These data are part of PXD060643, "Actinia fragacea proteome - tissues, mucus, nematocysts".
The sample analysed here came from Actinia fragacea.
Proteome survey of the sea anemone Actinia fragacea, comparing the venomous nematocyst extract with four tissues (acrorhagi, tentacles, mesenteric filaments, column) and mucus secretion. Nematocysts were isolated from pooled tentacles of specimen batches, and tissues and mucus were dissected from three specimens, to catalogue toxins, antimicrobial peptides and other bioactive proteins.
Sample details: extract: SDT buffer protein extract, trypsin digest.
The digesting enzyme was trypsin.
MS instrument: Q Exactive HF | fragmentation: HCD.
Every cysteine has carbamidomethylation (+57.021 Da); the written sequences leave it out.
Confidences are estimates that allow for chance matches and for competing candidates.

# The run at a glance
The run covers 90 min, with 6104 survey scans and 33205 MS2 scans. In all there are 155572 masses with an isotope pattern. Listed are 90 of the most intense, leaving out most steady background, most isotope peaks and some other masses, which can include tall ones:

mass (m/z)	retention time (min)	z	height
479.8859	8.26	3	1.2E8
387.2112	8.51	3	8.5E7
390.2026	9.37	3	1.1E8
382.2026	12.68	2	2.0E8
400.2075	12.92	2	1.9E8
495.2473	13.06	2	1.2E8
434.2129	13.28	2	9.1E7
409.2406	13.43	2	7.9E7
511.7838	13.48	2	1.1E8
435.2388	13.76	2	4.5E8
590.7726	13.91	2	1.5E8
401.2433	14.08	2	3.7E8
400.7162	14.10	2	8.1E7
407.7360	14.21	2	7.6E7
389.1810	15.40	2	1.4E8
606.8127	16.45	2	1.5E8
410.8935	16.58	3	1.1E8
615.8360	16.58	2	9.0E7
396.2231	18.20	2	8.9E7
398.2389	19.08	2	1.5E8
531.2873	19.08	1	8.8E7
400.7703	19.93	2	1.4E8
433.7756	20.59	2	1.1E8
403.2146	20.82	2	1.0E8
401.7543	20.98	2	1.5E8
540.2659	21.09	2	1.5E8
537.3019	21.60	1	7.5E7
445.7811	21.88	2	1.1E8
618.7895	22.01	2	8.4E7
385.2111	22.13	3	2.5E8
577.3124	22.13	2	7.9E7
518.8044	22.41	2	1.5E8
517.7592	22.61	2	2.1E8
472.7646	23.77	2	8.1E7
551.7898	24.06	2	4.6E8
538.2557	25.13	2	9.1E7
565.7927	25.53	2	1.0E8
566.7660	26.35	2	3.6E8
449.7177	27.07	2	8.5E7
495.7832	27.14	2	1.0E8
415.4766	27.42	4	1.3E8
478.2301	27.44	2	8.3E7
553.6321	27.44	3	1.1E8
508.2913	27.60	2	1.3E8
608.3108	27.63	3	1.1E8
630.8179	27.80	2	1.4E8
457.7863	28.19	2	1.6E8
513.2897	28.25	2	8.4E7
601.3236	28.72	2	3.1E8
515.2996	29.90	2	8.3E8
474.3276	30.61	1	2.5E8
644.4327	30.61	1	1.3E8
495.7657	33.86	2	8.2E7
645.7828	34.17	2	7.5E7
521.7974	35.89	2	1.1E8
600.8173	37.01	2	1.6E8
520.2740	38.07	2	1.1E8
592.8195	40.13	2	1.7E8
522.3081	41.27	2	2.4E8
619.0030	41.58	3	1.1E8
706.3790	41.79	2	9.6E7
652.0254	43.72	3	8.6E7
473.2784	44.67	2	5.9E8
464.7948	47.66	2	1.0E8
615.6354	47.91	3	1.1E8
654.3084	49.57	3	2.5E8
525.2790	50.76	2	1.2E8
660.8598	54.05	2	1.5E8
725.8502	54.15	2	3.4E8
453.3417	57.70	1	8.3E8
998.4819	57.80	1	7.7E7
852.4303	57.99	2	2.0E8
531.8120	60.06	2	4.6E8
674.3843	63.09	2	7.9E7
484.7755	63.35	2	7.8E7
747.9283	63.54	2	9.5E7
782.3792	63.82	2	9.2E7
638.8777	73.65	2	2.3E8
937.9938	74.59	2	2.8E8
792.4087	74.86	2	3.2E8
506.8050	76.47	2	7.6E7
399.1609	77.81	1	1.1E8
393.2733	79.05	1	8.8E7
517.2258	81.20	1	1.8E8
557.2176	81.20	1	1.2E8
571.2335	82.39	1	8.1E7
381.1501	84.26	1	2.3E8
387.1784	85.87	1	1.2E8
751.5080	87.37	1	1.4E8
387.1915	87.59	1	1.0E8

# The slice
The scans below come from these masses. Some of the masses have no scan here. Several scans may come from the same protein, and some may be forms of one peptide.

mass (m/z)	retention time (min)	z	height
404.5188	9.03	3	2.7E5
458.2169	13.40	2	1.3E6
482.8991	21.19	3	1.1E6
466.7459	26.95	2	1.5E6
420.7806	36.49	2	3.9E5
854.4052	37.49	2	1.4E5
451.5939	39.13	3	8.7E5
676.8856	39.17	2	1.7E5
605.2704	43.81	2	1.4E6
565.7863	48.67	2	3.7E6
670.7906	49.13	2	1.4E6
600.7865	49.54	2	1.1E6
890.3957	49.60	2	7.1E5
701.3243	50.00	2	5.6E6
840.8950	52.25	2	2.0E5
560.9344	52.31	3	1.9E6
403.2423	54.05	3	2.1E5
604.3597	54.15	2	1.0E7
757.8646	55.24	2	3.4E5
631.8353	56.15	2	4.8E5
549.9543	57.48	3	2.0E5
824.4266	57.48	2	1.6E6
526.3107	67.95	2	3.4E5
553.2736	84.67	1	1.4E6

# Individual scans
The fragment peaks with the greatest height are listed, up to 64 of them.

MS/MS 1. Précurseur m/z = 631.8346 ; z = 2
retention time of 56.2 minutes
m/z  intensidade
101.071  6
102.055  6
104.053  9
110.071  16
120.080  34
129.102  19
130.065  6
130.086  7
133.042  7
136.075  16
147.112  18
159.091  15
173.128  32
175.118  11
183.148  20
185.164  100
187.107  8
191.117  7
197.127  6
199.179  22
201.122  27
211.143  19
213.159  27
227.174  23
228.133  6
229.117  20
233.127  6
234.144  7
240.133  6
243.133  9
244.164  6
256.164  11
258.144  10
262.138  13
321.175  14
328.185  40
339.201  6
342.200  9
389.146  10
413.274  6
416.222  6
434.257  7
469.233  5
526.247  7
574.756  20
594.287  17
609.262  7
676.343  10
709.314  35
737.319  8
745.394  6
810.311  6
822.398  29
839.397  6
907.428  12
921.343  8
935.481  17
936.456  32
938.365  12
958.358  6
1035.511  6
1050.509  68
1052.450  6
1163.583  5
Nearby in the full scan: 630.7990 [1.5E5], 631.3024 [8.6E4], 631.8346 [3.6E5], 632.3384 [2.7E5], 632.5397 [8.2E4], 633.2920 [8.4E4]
Candidates:
1. VIDLIDCISSK, confident
Annotation: y1-H2O 129.102, y1-NH3 130.086, C(cam) immonium 133.042, y1 147.112, a2 185.164, b2 213.159, y2 234.144, y3 321.175, b3 328.185, int(IDL) 342.200, int(IDC) 389.146, y4 434.257, y5 594.287, y6 709.314, y7 822.398, y8 935.481, y9 1050.509, y10 1163.583

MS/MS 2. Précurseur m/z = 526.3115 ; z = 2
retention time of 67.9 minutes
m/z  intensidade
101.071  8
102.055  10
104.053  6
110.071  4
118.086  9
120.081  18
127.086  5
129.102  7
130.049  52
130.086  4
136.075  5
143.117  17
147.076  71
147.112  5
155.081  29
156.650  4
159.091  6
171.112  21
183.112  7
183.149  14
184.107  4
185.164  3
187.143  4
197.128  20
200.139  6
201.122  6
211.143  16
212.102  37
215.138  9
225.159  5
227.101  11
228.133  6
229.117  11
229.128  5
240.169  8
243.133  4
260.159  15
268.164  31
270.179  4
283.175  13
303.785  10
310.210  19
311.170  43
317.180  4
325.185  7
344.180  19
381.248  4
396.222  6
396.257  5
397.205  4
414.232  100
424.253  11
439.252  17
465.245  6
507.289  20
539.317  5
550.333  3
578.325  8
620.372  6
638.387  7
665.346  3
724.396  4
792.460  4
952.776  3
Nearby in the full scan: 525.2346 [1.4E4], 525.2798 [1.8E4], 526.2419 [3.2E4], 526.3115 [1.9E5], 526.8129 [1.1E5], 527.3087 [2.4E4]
Candidates:
1. ITLPNVPGLQ, confident
Annotation: Q immonium 101.071, y1-NH3 130.049, y1 147.076, a2 187.143, b2-H2O 197.128, b2 215.138, y2-NH3 243.133, y2 260.159, int(PGL) 268.164, b3-H2O 310.210, int(PNV) 311.170, y3 317.180, int(LPN) 325.185, y4-H2O 396.222, y4-NH3 397.205, y4 414.232, int(LPNV) 424.253, int(PNVPG) 465.245, b5 539.317, int(PNVPGL) 578.325, b6-H2O 620.372, b6 638.387, y7 724.396, b8 792.460

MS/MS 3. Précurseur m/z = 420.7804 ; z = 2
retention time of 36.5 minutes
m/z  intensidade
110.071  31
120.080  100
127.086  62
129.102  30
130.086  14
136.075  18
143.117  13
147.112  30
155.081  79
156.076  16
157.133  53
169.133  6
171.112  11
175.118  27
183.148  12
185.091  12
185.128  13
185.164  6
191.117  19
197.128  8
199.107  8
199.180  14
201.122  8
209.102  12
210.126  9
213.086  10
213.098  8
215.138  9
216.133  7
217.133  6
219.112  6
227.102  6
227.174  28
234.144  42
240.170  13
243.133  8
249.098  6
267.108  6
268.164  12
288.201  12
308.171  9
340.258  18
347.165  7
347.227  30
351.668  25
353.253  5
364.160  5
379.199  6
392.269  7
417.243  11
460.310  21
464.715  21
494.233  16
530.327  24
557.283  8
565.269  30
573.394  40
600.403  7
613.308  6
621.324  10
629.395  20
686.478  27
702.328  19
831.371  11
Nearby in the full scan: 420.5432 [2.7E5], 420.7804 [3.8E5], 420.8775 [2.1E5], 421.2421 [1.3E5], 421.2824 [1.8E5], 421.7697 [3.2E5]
Candidates:
1. GPIIIISK, confident
Annotation: a2 127.086, y1-H2O 129.102, y1-NH3 130.086, y1 147.112, b2 155.081, y2-H2O 216.133, y2 234.144, a3 240.170, b3 268.164, int(III) 340.258, y3 347.227, y7^2 392.269, y4 460.310, y5 573.394, y6 686.478

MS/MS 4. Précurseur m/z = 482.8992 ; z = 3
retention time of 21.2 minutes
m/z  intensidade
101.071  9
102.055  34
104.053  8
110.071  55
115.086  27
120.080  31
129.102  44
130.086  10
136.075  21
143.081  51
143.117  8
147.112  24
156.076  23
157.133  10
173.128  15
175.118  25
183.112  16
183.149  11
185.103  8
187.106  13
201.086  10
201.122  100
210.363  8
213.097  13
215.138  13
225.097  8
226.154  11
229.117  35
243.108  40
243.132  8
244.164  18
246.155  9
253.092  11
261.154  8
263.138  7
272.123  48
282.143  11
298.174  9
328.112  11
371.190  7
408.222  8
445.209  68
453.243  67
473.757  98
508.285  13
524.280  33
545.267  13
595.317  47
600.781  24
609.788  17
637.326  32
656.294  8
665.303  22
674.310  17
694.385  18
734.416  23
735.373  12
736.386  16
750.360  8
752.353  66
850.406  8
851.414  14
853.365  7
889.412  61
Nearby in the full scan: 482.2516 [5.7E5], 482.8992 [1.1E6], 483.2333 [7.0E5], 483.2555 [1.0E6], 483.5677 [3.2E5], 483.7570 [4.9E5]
Candidates:
1. VEESIHDEYVAR, confident
Annotation: E immonium 102.055, H immonium 110.071, Y immonium 136.075, y1 175.118, a2 201.122, b2 229.117, y2 246.155, y7^2 445.209, y4 508.285, y9^2 545.267, y10-H2O^2 600.781, y10^2 609.788, y5 637.326, y11-H2O^2 665.303, y11^2 674.310, y6 752.353, y7 889.412

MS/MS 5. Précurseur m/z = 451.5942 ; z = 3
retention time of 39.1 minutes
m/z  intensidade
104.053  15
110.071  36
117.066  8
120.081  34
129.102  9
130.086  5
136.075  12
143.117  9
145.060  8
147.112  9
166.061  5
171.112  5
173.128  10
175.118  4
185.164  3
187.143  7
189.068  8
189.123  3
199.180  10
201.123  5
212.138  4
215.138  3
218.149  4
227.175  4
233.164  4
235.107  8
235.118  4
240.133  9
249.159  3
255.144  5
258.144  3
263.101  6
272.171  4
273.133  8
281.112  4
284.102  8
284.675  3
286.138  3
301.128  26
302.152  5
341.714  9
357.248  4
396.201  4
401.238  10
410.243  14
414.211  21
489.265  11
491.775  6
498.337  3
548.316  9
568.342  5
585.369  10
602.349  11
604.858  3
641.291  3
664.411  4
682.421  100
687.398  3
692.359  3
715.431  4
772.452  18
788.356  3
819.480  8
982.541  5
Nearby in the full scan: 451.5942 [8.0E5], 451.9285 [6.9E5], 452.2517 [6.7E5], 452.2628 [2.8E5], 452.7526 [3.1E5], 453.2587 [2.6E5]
Candidates:
1. GSIIYHPSILPR, confident
Annotation: H immonium 110.071, a2 117.066, Y immonium 136.075, b2 145.060, int(SI-CO) 173.128, y1 175.118, int(II-CO) 199.180, int(SI) 201.123, int(II) 227.175, int(HP) 235.118, b3-H2O 240.133, y2-NH3 255.144, b3 258.144, y2 272.171, int(YH-CO) 273.133, y5-NH3^2 284.675, int(YH) 301.128, y6^2 341.714, y7-H2O^2 401.238, y7^2 410.243, int(IYH) 414.211, y8^2 491.775, y4 498.337, y9^2 548.316, y5-NH3 568.342, y5 585.369, y10^2 604.858, y6-H2O 664.411, y6 682.421, y7 819.480, y8 982.541

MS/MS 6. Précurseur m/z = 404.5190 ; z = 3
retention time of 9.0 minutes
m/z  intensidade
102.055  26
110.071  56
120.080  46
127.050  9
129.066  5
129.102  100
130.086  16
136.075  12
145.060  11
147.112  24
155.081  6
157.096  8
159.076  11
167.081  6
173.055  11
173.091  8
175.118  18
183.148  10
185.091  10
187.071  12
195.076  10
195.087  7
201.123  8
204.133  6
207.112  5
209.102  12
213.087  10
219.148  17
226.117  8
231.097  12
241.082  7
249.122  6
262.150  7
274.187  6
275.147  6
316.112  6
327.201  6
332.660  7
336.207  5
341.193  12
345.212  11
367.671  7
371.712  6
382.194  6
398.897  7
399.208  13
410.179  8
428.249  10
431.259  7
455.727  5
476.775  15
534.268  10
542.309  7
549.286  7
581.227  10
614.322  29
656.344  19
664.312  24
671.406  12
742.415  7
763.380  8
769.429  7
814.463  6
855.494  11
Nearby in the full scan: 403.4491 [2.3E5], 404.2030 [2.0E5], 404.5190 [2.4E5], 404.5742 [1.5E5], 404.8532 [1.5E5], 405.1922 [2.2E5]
Candidates:
1. DGEFVDAHHGK, confident
Annotation: E immonium 102.055, H immonium 110.071, F immonium 120.080, y1-H2O 129.102, y1-NH3 130.086, a2 145.060, y1 147.112, b2 173.055, y2 204.133, y5^2 275.147, y6^2 332.660, y3 341.193, y7^2 382.194, y8^2 455.727, y5 549.286, y6 664.312, y7 763.380

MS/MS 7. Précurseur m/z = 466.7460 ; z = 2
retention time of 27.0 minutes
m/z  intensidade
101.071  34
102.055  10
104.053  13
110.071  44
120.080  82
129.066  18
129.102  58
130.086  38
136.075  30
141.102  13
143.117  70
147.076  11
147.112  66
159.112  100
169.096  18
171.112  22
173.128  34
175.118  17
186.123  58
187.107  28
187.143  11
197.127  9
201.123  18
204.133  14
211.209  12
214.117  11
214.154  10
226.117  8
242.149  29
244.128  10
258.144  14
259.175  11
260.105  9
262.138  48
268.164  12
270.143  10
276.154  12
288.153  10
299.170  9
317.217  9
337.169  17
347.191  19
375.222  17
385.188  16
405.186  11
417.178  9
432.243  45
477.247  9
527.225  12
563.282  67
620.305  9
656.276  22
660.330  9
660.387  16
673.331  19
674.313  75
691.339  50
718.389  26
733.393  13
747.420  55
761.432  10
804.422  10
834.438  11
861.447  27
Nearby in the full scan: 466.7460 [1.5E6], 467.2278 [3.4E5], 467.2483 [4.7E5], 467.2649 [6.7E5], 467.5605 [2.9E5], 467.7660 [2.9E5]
Candidates:
1. AGIQMGIDK, confident
Annotation: a2 101.071, M immonium 104.053, b2 129.066, y1-H2O 129.102, y1-NH3 130.086, y1 147.112, a3 214.154, b3 242.149, y2-H2O 244.128, y2 262.138, int(GIQ) 299.170, y6-H2O^2 337.169, y3 375.222, int(MGID) 417.178, y4 432.243, y5 563.282, y6-H2O 673.331, y6-NH3 674.313, y6 691.339, y7 804.422, y8 861.447

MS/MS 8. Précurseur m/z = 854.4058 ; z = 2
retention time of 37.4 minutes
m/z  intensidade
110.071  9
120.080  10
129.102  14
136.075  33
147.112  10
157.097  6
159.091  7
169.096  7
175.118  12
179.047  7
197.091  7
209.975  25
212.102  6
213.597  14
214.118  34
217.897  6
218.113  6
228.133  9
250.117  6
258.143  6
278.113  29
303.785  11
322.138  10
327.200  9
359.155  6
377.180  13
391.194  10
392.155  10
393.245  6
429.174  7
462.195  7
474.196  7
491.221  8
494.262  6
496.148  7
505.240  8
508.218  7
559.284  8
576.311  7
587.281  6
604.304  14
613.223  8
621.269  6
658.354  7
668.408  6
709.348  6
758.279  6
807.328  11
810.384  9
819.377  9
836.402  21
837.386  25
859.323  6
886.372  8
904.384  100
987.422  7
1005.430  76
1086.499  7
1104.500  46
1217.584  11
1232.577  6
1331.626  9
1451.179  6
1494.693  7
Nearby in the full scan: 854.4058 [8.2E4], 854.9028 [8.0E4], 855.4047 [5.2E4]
Candidates:
1. VNYNLVTPGETDEEK, confident
Annotation: y1-H2O 129.102, Y immonium 136.075, y1 147.112, b2-NH3 197.091, b2 214.118, int(NL) 228.133, int(NY-CO) 250.117, y2-H2O 258.143, int(NY) 278.113, int(NLV) 327.200, b3 377.180, int(YNL) 391.194, int(NYN) 392.155, b4-NH3 474.196, b4 491.221, int(NYNL) 505.240, a5 576.311, b5-NH3 587.281, b5 604.304, y5 621.269, y7 807.328, y8-H2O 886.372, y8 904.384, y9-H2O 987.422, y9 1005.430, y10-H2O 1086.499, y10 1104.500, y11 1217.584, y12 1331.626, y13 1494.693

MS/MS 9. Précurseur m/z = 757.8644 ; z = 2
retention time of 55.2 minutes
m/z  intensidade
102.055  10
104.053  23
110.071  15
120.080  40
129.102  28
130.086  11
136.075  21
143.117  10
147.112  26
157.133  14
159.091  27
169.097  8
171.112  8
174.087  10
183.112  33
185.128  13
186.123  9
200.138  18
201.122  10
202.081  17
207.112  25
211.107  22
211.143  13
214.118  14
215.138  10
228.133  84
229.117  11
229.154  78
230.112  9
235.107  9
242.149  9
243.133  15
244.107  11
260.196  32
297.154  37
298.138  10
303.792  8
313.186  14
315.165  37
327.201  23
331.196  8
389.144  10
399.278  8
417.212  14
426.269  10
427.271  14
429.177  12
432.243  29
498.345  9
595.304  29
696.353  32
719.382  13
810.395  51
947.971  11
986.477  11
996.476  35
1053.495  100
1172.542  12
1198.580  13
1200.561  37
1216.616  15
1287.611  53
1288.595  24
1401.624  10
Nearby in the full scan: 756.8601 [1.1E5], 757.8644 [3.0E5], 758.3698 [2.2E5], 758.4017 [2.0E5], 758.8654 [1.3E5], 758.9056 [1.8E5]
Candidates:
1. LNSFGWNTYGDLK, confident
Annotation: F immonium 120.080, y1-H2O 129.102, y1-NH3 130.086, Y immonium 136.075, y1 147.112, W immonium 159.091, int(NS-CO) 174.087, a2 200.138, int(DL-CO) 201.122, int(NS) 202.081, int(SF-CO) 207.112, b2-NH3 211.107, b2 228.133, int(DL) 229.117, int(SF) 235.107, int(GW) 244.107, y2 260.196, b3-H2O 297.154, b3-NH3 298.138, b3 315.165, y4 432.243, y5 595.304, y6 696.353, y7 810.395, y8 996.476, y9 1053.495, y10 1200.561

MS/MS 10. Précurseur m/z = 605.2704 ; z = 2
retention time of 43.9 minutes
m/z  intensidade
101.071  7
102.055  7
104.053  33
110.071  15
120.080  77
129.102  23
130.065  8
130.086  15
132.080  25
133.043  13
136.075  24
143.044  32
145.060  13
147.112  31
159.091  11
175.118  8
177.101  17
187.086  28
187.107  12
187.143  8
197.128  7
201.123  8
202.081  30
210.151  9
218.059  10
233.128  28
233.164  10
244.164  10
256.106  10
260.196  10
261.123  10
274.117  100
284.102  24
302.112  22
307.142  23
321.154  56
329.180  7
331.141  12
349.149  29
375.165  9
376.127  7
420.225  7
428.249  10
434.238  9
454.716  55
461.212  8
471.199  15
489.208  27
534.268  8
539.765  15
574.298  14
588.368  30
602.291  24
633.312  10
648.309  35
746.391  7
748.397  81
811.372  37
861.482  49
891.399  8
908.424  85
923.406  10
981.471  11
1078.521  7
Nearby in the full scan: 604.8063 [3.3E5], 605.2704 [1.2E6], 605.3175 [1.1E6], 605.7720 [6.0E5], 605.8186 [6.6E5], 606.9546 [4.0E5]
Candidates:
1. DWPYNNLCK, confident
Annotation: y1-H2O 129.102, y1-NH3 130.086, C(cam) immonium 133.043, Y immonium 136.075, y1 147.112, W immonium 159.091, a2 274.117, b2-H2O 284.102, b2 302.112, y2 307.142, int(PYN) 375.165, y3 420.225, y7^2 454.716, int(PYNN) 489.208, y4 534.268, int(PYNNL) 602.291, y5 648.309, y6 811.372, y7-NH3 891.399, y7 908.424

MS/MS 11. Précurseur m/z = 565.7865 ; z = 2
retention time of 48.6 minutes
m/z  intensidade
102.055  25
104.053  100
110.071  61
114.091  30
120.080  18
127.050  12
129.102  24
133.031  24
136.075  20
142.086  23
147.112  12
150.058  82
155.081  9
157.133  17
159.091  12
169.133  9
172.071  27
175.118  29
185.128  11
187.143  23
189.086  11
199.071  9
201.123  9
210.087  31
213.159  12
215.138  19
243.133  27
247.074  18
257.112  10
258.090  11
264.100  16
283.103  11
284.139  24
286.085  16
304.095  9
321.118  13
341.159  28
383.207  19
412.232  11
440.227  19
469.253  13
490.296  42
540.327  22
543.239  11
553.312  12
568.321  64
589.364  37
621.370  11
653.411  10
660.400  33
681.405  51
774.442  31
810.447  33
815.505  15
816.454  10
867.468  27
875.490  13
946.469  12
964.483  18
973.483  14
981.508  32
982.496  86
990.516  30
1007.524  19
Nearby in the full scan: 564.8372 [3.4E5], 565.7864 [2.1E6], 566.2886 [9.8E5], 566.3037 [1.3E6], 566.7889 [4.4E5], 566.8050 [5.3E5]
Candidates:
1. KGPWVLEGNM, confident
Annotation: E immonium 102.055, M immonium 104.053, y1 150.058, W immonium 159.091, y2-NH3 247.074, y2 264.100, y3-NH3 304.095, y3 321.118, int(GPW) 341.159, int(PWV) 383.207, int(GPWV) 440.227, b4 469.253, a5 540.327, b5 568.321, a6 653.411, b6 681.405, b7 810.447, b8 867.468, b9-NH3 964.483, b9 981.508

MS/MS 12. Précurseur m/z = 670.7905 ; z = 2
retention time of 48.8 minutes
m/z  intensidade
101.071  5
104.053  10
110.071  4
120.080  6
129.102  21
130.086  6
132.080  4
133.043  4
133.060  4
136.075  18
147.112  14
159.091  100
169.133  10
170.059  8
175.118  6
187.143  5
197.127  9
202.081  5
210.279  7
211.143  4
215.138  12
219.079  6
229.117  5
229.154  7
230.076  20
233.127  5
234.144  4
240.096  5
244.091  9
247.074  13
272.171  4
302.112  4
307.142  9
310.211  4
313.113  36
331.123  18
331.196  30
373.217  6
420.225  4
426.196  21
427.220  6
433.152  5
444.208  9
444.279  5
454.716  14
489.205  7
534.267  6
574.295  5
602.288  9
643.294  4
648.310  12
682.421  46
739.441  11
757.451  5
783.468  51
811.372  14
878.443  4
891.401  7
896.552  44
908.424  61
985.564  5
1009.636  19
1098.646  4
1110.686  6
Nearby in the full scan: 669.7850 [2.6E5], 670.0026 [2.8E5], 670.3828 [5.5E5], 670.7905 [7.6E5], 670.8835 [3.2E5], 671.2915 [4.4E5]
Relative to scan 10, the neutral mass is about 131.04 Da heavier. Shared peaks include that scan's y1, y2, y3, y4, y5, y6, y7 and y7^2. Shifted by that mass: that scan's b2 to 433.152 (b3 here).
Candidates:
1. MDWPYNNLCK, confident
Annotation: M immonium 104.053, y1-H2O 129.102, y1-NH3 130.086, C(cam) immonium 133.043, Y immonium 136.075, y1 147.112, W immonium 159.091, a2 219.079, b2 247.074, y2 307.142, y3 420.225, b3 433.152, y7^2 454.716, int(PYNN) 489.205, y4 534.267, int(PYNNL) 602.288, y5 648.310, y6 811.372, y7-NH3 891.401, y7 908.424

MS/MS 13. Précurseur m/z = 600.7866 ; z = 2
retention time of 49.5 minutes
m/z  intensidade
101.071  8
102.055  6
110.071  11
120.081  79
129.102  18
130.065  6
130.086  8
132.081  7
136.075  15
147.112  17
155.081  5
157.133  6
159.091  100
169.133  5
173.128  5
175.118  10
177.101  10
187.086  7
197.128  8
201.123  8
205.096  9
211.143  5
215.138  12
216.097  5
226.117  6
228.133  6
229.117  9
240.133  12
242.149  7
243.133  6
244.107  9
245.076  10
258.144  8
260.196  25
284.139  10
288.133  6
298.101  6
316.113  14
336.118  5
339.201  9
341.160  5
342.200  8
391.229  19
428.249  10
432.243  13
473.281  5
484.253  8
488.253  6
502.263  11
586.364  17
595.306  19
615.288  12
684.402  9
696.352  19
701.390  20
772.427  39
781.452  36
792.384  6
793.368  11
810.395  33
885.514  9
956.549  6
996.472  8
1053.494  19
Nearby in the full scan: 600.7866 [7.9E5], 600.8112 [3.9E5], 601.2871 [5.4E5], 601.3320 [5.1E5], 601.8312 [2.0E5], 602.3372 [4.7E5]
Compared with scan 9, the neutral mass is about 314.16 Da lighter. Recurring here: scan 9's y1, y2, y4, y5, y6, y7, y8 and y9.
Candidates:
1. FGWNTYGDLK, confident
Annotation: F immonium 120.081, y1-H2O 129.102, y1-NH3 130.086, Y immonium 136.075, y1 147.112, W immonium 159.091, a2 177.101, b2-H2O 187.086, int(DL-CO) 201.123, b2 205.096, int(NT) 216.097, int(DL) 229.117, int(GW) 244.107, y2 260.196, int(YGD) 336.118, y4 432.243, y5 595.306, y6 696.352, y7-H2O 792.384, y7-NH3 793.368, y7 810.395, y8 996.472, y9 1053.494

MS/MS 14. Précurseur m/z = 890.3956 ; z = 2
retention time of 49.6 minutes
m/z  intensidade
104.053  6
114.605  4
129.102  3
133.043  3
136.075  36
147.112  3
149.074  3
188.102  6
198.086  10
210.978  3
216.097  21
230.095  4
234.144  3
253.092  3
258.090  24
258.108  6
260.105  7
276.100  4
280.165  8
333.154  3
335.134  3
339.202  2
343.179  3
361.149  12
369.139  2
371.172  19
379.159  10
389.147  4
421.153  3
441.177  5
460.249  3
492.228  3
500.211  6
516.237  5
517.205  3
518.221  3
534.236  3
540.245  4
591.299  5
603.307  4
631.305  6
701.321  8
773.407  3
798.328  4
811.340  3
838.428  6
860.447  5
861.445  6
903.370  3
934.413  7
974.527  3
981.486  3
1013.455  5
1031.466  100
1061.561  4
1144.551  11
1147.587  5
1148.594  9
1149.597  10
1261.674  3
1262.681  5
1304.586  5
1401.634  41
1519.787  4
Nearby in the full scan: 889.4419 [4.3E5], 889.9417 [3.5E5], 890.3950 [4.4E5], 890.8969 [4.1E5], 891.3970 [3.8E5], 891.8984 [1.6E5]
Candidates:
1. NTYPCLPPMDVEESK, confident
Annotation: M immonium 104.053, y1-H2O 129.102, C(cam) immonium 133.043, Y immonium 136.075, y1 147.112, a2 188.102, b2-H2O 198.086, b2 216.097, int(PC-CO) 230.095, y2 234.144, int(PC) 258.090, b3-H2O 361.149, int(PCL) 371.172, b3 379.159, int(YPC) 421.153, int(PPMD) 441.177, y4 492.228, y9^2 516.237, int(YPCL) 534.236, int(PPMDV) 540.245, y5 591.299, y12^2 701.321, y8 934.413, y9-H2O 1013.455, y9 1031.466, y10 1144.551, y11 1304.586, y12 1401.634

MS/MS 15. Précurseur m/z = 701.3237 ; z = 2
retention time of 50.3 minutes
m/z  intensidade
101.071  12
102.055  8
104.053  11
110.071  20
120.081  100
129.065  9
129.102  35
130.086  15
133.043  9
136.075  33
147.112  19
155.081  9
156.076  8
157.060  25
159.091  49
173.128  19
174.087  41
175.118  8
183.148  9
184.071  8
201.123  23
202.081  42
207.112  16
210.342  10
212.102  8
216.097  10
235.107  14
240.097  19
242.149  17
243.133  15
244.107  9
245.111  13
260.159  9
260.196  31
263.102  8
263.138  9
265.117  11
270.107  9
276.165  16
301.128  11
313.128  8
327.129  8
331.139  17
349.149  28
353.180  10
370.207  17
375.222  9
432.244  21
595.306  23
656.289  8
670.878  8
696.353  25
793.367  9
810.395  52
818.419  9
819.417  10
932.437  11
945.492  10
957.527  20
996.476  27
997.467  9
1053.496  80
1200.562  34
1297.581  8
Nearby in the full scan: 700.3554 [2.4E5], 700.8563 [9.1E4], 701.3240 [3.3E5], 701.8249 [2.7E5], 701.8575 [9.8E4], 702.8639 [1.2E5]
Against scan 9, this peptide measures about 113.08 Da lighter. Recurring here: scan 9's y2, y4, y5, y6, y7, y8, y9 and y10. Moved by the same mass: that scan's b3 to 202.081 (b2 here).
Candidates:
1. NSFGWNTYGDLK, confident
Annotation: F immonium 120.081, y1-H2O 129.102, y1-NH3 130.086, Y immonium 136.075, y1 147.112, W immonium 159.091, a2 174.087, b2-H2O 184.071, b2 202.081, int(SF-CO) 207.112, int(NT) 216.097, int(SF) 235.107, int(GW) 244.107, y2 260.196, int(TY) 265.117, int(WN) 301.128, b3-H2O 331.139, b3 349.149, y3 375.222, y4 432.244, y5 595.306, y6 696.353, y7-NH3 793.367, y7 810.395, y8 996.476, y9 1053.496, y10 1200.562

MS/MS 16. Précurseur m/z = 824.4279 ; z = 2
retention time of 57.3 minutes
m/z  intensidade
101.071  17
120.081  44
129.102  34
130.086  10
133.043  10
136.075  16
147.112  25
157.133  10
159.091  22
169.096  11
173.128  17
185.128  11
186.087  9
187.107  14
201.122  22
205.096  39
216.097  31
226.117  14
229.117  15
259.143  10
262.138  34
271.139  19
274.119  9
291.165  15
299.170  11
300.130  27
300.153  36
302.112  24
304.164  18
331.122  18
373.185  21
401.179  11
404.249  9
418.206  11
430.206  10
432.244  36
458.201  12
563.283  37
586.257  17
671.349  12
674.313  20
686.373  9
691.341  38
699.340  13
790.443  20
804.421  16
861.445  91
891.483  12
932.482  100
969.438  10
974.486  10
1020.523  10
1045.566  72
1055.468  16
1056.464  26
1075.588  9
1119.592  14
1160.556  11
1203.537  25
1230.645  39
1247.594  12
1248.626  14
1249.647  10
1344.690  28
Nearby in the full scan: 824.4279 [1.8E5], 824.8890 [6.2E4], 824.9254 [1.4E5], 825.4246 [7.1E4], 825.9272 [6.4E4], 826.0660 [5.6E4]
Compared with scan 7, the neutral mass is about 715.36 Da heavier. Recurring here: scan 7's y1, y2, y4, y5, y6, y7 and y8.
Candidates:
1. FGVNGQLAGIQMGIDK, confident
Annotation: Q immonium 101.071, F immonium 120.081, y1-H2O 129.102, y1-NH3 130.086, y1 147.112, int(LA-CO) 157.133, int(LA) 185.128, int(GQ) 186.087, int(ID-CO) 201.122, b2 205.096, int(ID) 229.117, y2 262.138, int(GVN) 271.139, int(GQL) 299.170, int(NGQ) 300.130, b3 304.164, b4-NH3 401.179, b4 418.206, int(GIQM) 430.206, y4 432.244, b5-NH3 458.201, y5 563.283, b6-NH3 586.257, y6-NH3 674.313, y6 691.341, b7-NH3 699.340, y7 804.421, y8 861.445, y9 932.482, y10 1045.566, y12 1230.645, y13 1344.690

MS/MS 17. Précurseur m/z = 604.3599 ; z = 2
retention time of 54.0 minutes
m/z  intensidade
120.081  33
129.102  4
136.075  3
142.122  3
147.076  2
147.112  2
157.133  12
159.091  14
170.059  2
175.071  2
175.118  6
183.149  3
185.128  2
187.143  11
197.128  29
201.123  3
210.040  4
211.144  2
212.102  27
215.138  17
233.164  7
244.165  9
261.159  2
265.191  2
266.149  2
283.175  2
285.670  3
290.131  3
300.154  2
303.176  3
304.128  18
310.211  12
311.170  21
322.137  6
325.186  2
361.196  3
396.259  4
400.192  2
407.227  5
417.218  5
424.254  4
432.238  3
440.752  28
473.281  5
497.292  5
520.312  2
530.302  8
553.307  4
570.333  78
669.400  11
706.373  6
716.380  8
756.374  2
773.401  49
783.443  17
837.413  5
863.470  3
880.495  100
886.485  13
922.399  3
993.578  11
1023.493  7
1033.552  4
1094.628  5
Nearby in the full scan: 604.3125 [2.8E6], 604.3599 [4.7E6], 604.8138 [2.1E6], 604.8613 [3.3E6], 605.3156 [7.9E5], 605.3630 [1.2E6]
Compared with scan 2, the neutral mass is about 156.10 Da heavier. Shared peaks include scan 2's b2. Shifted by that mass: that scan's y1 to 303.176 (y2 here), y3 to 473.281 (y4 here), y4 to 570.333 (y5 here), y7 to 880.495 (y8 here).
Candidates:
1. ITLPNVPGLQR, confident
Annotation: y1 175.118, int(LP-CO) 183.149, a2 187.143, b2-H2O 197.128, int(LP) 211.144, int(PN) 212.102, b2 215.138, y5^2 285.670, y2 303.176, b3-H2O 310.211, int(PNV) 311.170, int(LPN) 325.186, int(LPNV) 424.254, y8-NH3^2 432.238, y8^2 440.752, y4 473.281, y9^2 497.292, y5-NH3 553.307, y5 570.333, y6 669.400, y7 783.443, y8-NH3 863.470, y8 880.495, y9 993.578, y10 1094.628

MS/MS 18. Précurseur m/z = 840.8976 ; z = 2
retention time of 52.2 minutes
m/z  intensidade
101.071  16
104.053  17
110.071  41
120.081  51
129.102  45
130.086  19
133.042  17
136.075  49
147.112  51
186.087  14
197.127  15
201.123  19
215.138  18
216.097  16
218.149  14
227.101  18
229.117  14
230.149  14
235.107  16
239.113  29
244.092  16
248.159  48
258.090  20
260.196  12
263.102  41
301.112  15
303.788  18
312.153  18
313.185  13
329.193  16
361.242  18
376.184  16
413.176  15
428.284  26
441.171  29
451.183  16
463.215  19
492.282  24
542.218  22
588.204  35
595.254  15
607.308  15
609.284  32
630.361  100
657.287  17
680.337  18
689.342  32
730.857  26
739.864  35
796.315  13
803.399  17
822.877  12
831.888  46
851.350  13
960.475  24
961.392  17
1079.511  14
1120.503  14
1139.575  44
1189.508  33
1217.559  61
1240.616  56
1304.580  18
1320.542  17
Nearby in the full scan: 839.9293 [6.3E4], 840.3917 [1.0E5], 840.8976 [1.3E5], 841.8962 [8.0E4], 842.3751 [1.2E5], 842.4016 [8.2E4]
Candidates:
1. SDTHTGSQFLDMLTK, confident
Annotation: Q immonium 101.071, M immonium 104.053, H immonium 110.071, F immonium 120.081, y1-H2O 129.102, y1-NH3 130.086, y1 147.112, int(LT-H2O) 197.127, int(LD-CO) 201.123, int(LT) 215.138, int(SQ) 216.097, int(LD) 229.117, y2-H2O 230.149, int(TH) 239.113, y2 248.159, y3 361.242, int(FLD) 376.184, a4 413.176, b4 441.171, y4 492.282, b5 542.218, b11^2 595.254, y5 607.308, y12-H2O^2 680.337, y12^2 689.342, y13-H2O^2 730.857, y13^2 739.864, b8-H2O 796.315, parent-H2O^2 831.888, b9 961.392, y10 1139.575, b11 1189.508, y11 1240.616, b12 1320.542

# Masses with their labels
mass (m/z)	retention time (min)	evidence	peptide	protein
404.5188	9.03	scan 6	DGEFVDAHHGK	10-formyltetrahydrofolate dehydrogenase (A0A6P8IXC6)
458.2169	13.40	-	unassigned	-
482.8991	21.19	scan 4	VEESIHDEYVAR	10-formyltetrahydrofolate dehydrogenase (A0A6P8IXC6)
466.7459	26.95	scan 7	AGIQMGIDK	Uncharacterized protein LOC116302857 (A0A6P8IM76)
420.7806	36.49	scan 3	GPIIIISK	10-formyltetrahydrofolate dehydrogenase (A0A6P8IXC6)
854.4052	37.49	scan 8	VNYNLVTPGETDEEK	Fimbrin (A0A6P8J2J9)
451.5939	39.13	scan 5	GSIIYHPSILPR	10-formyltetrahydrofolate dehydrogenase (A0A6P8IXC6)
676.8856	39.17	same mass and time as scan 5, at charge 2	GSIIYHPSILPR	10-formyltetrahydrofolate dehydrogenase (A0A6P8IXC6)
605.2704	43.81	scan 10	DWPYNNLCK	Uncharacterized protein LOC116302857 (A0A6P8IM76)
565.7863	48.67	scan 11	KGPWVLEGNM	Uncharacterized protein LOC116302857 (A0A6P8IM76)
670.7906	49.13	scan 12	MDWPYNNLCK	Uncharacterized protein LOC116302857 (A0A6P8IM76)
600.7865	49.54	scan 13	FGWNTYGDLK	Uncharacterized protein LOC116302857 (A0A6P8IM76)
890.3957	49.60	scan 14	NTYPCLPPMDVEESK	Fimbrin (A0A6P8J2J9)
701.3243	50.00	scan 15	NSFGWNTYGDLK	Uncharacterized protein LOC116302857 (A0A6P8IM76)
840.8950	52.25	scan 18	SDTHTGSQFLDMLTK	Fimbrin (A0A6P8J2J9)
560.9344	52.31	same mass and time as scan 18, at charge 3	SDTHTGSQFLDMLTK	Fimbrin (A0A6P8J2J9)
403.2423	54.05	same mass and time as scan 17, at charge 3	ITLPNVPGLQR	Fimbrin (A0A6P8J2J9)
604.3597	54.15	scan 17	ITLPNVPGLQR	Fimbrin (A0A6P8J2J9)
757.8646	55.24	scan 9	LNSFGWNTYGDLK	Uncharacterized protein LOC116302857 (A0A6P8IM76)
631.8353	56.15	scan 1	VIDLIDCISSK	Fimbrin (A0A6P8J2J9)
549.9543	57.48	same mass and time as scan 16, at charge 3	FGVNGQLAGIQMGIDK	Uncharacterized protein LOC116302857 (A0A6P8IM76)
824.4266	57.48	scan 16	FGVNGQLAGIQMGIDK	Uncharacterized protein LOC116302857 (A0A6P8IM76)
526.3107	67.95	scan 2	ITLPNVPGLQ	Fimbrin (A0A6P8J2J9)
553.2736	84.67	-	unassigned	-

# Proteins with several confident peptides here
- Scans 1, 2, 8, 14, 17 and 18: 6 peptides of Fimbrin (LOC116306387, A0A6P8J2J9, Actinia tenebrosa). These scans cover residues 113-127, 274-284, 402-416, 590-600 and 602-616 of its 676 residues.
- Scans 3, 4, 5 and 6: 4 peptides of 10-formyltetrahydrofolate dehydrogenase (LOC116305890, A0A6P8IXC6, Actinia tenebrosa). These scans cover residues 126-137, 451-461, 739-750 and 831-838 of its 926 residues.
- Scans 7, 9, 10, 11, 12, 13, 15 and 16: 8 peptides of Uncharacterized protein LOC116302857 (LOC116302857, A0A6P8IM76, Actinia tenebrosa). These scans cover residues 81-96, 103-112, 202-214 and 252-261 of its 265 residues.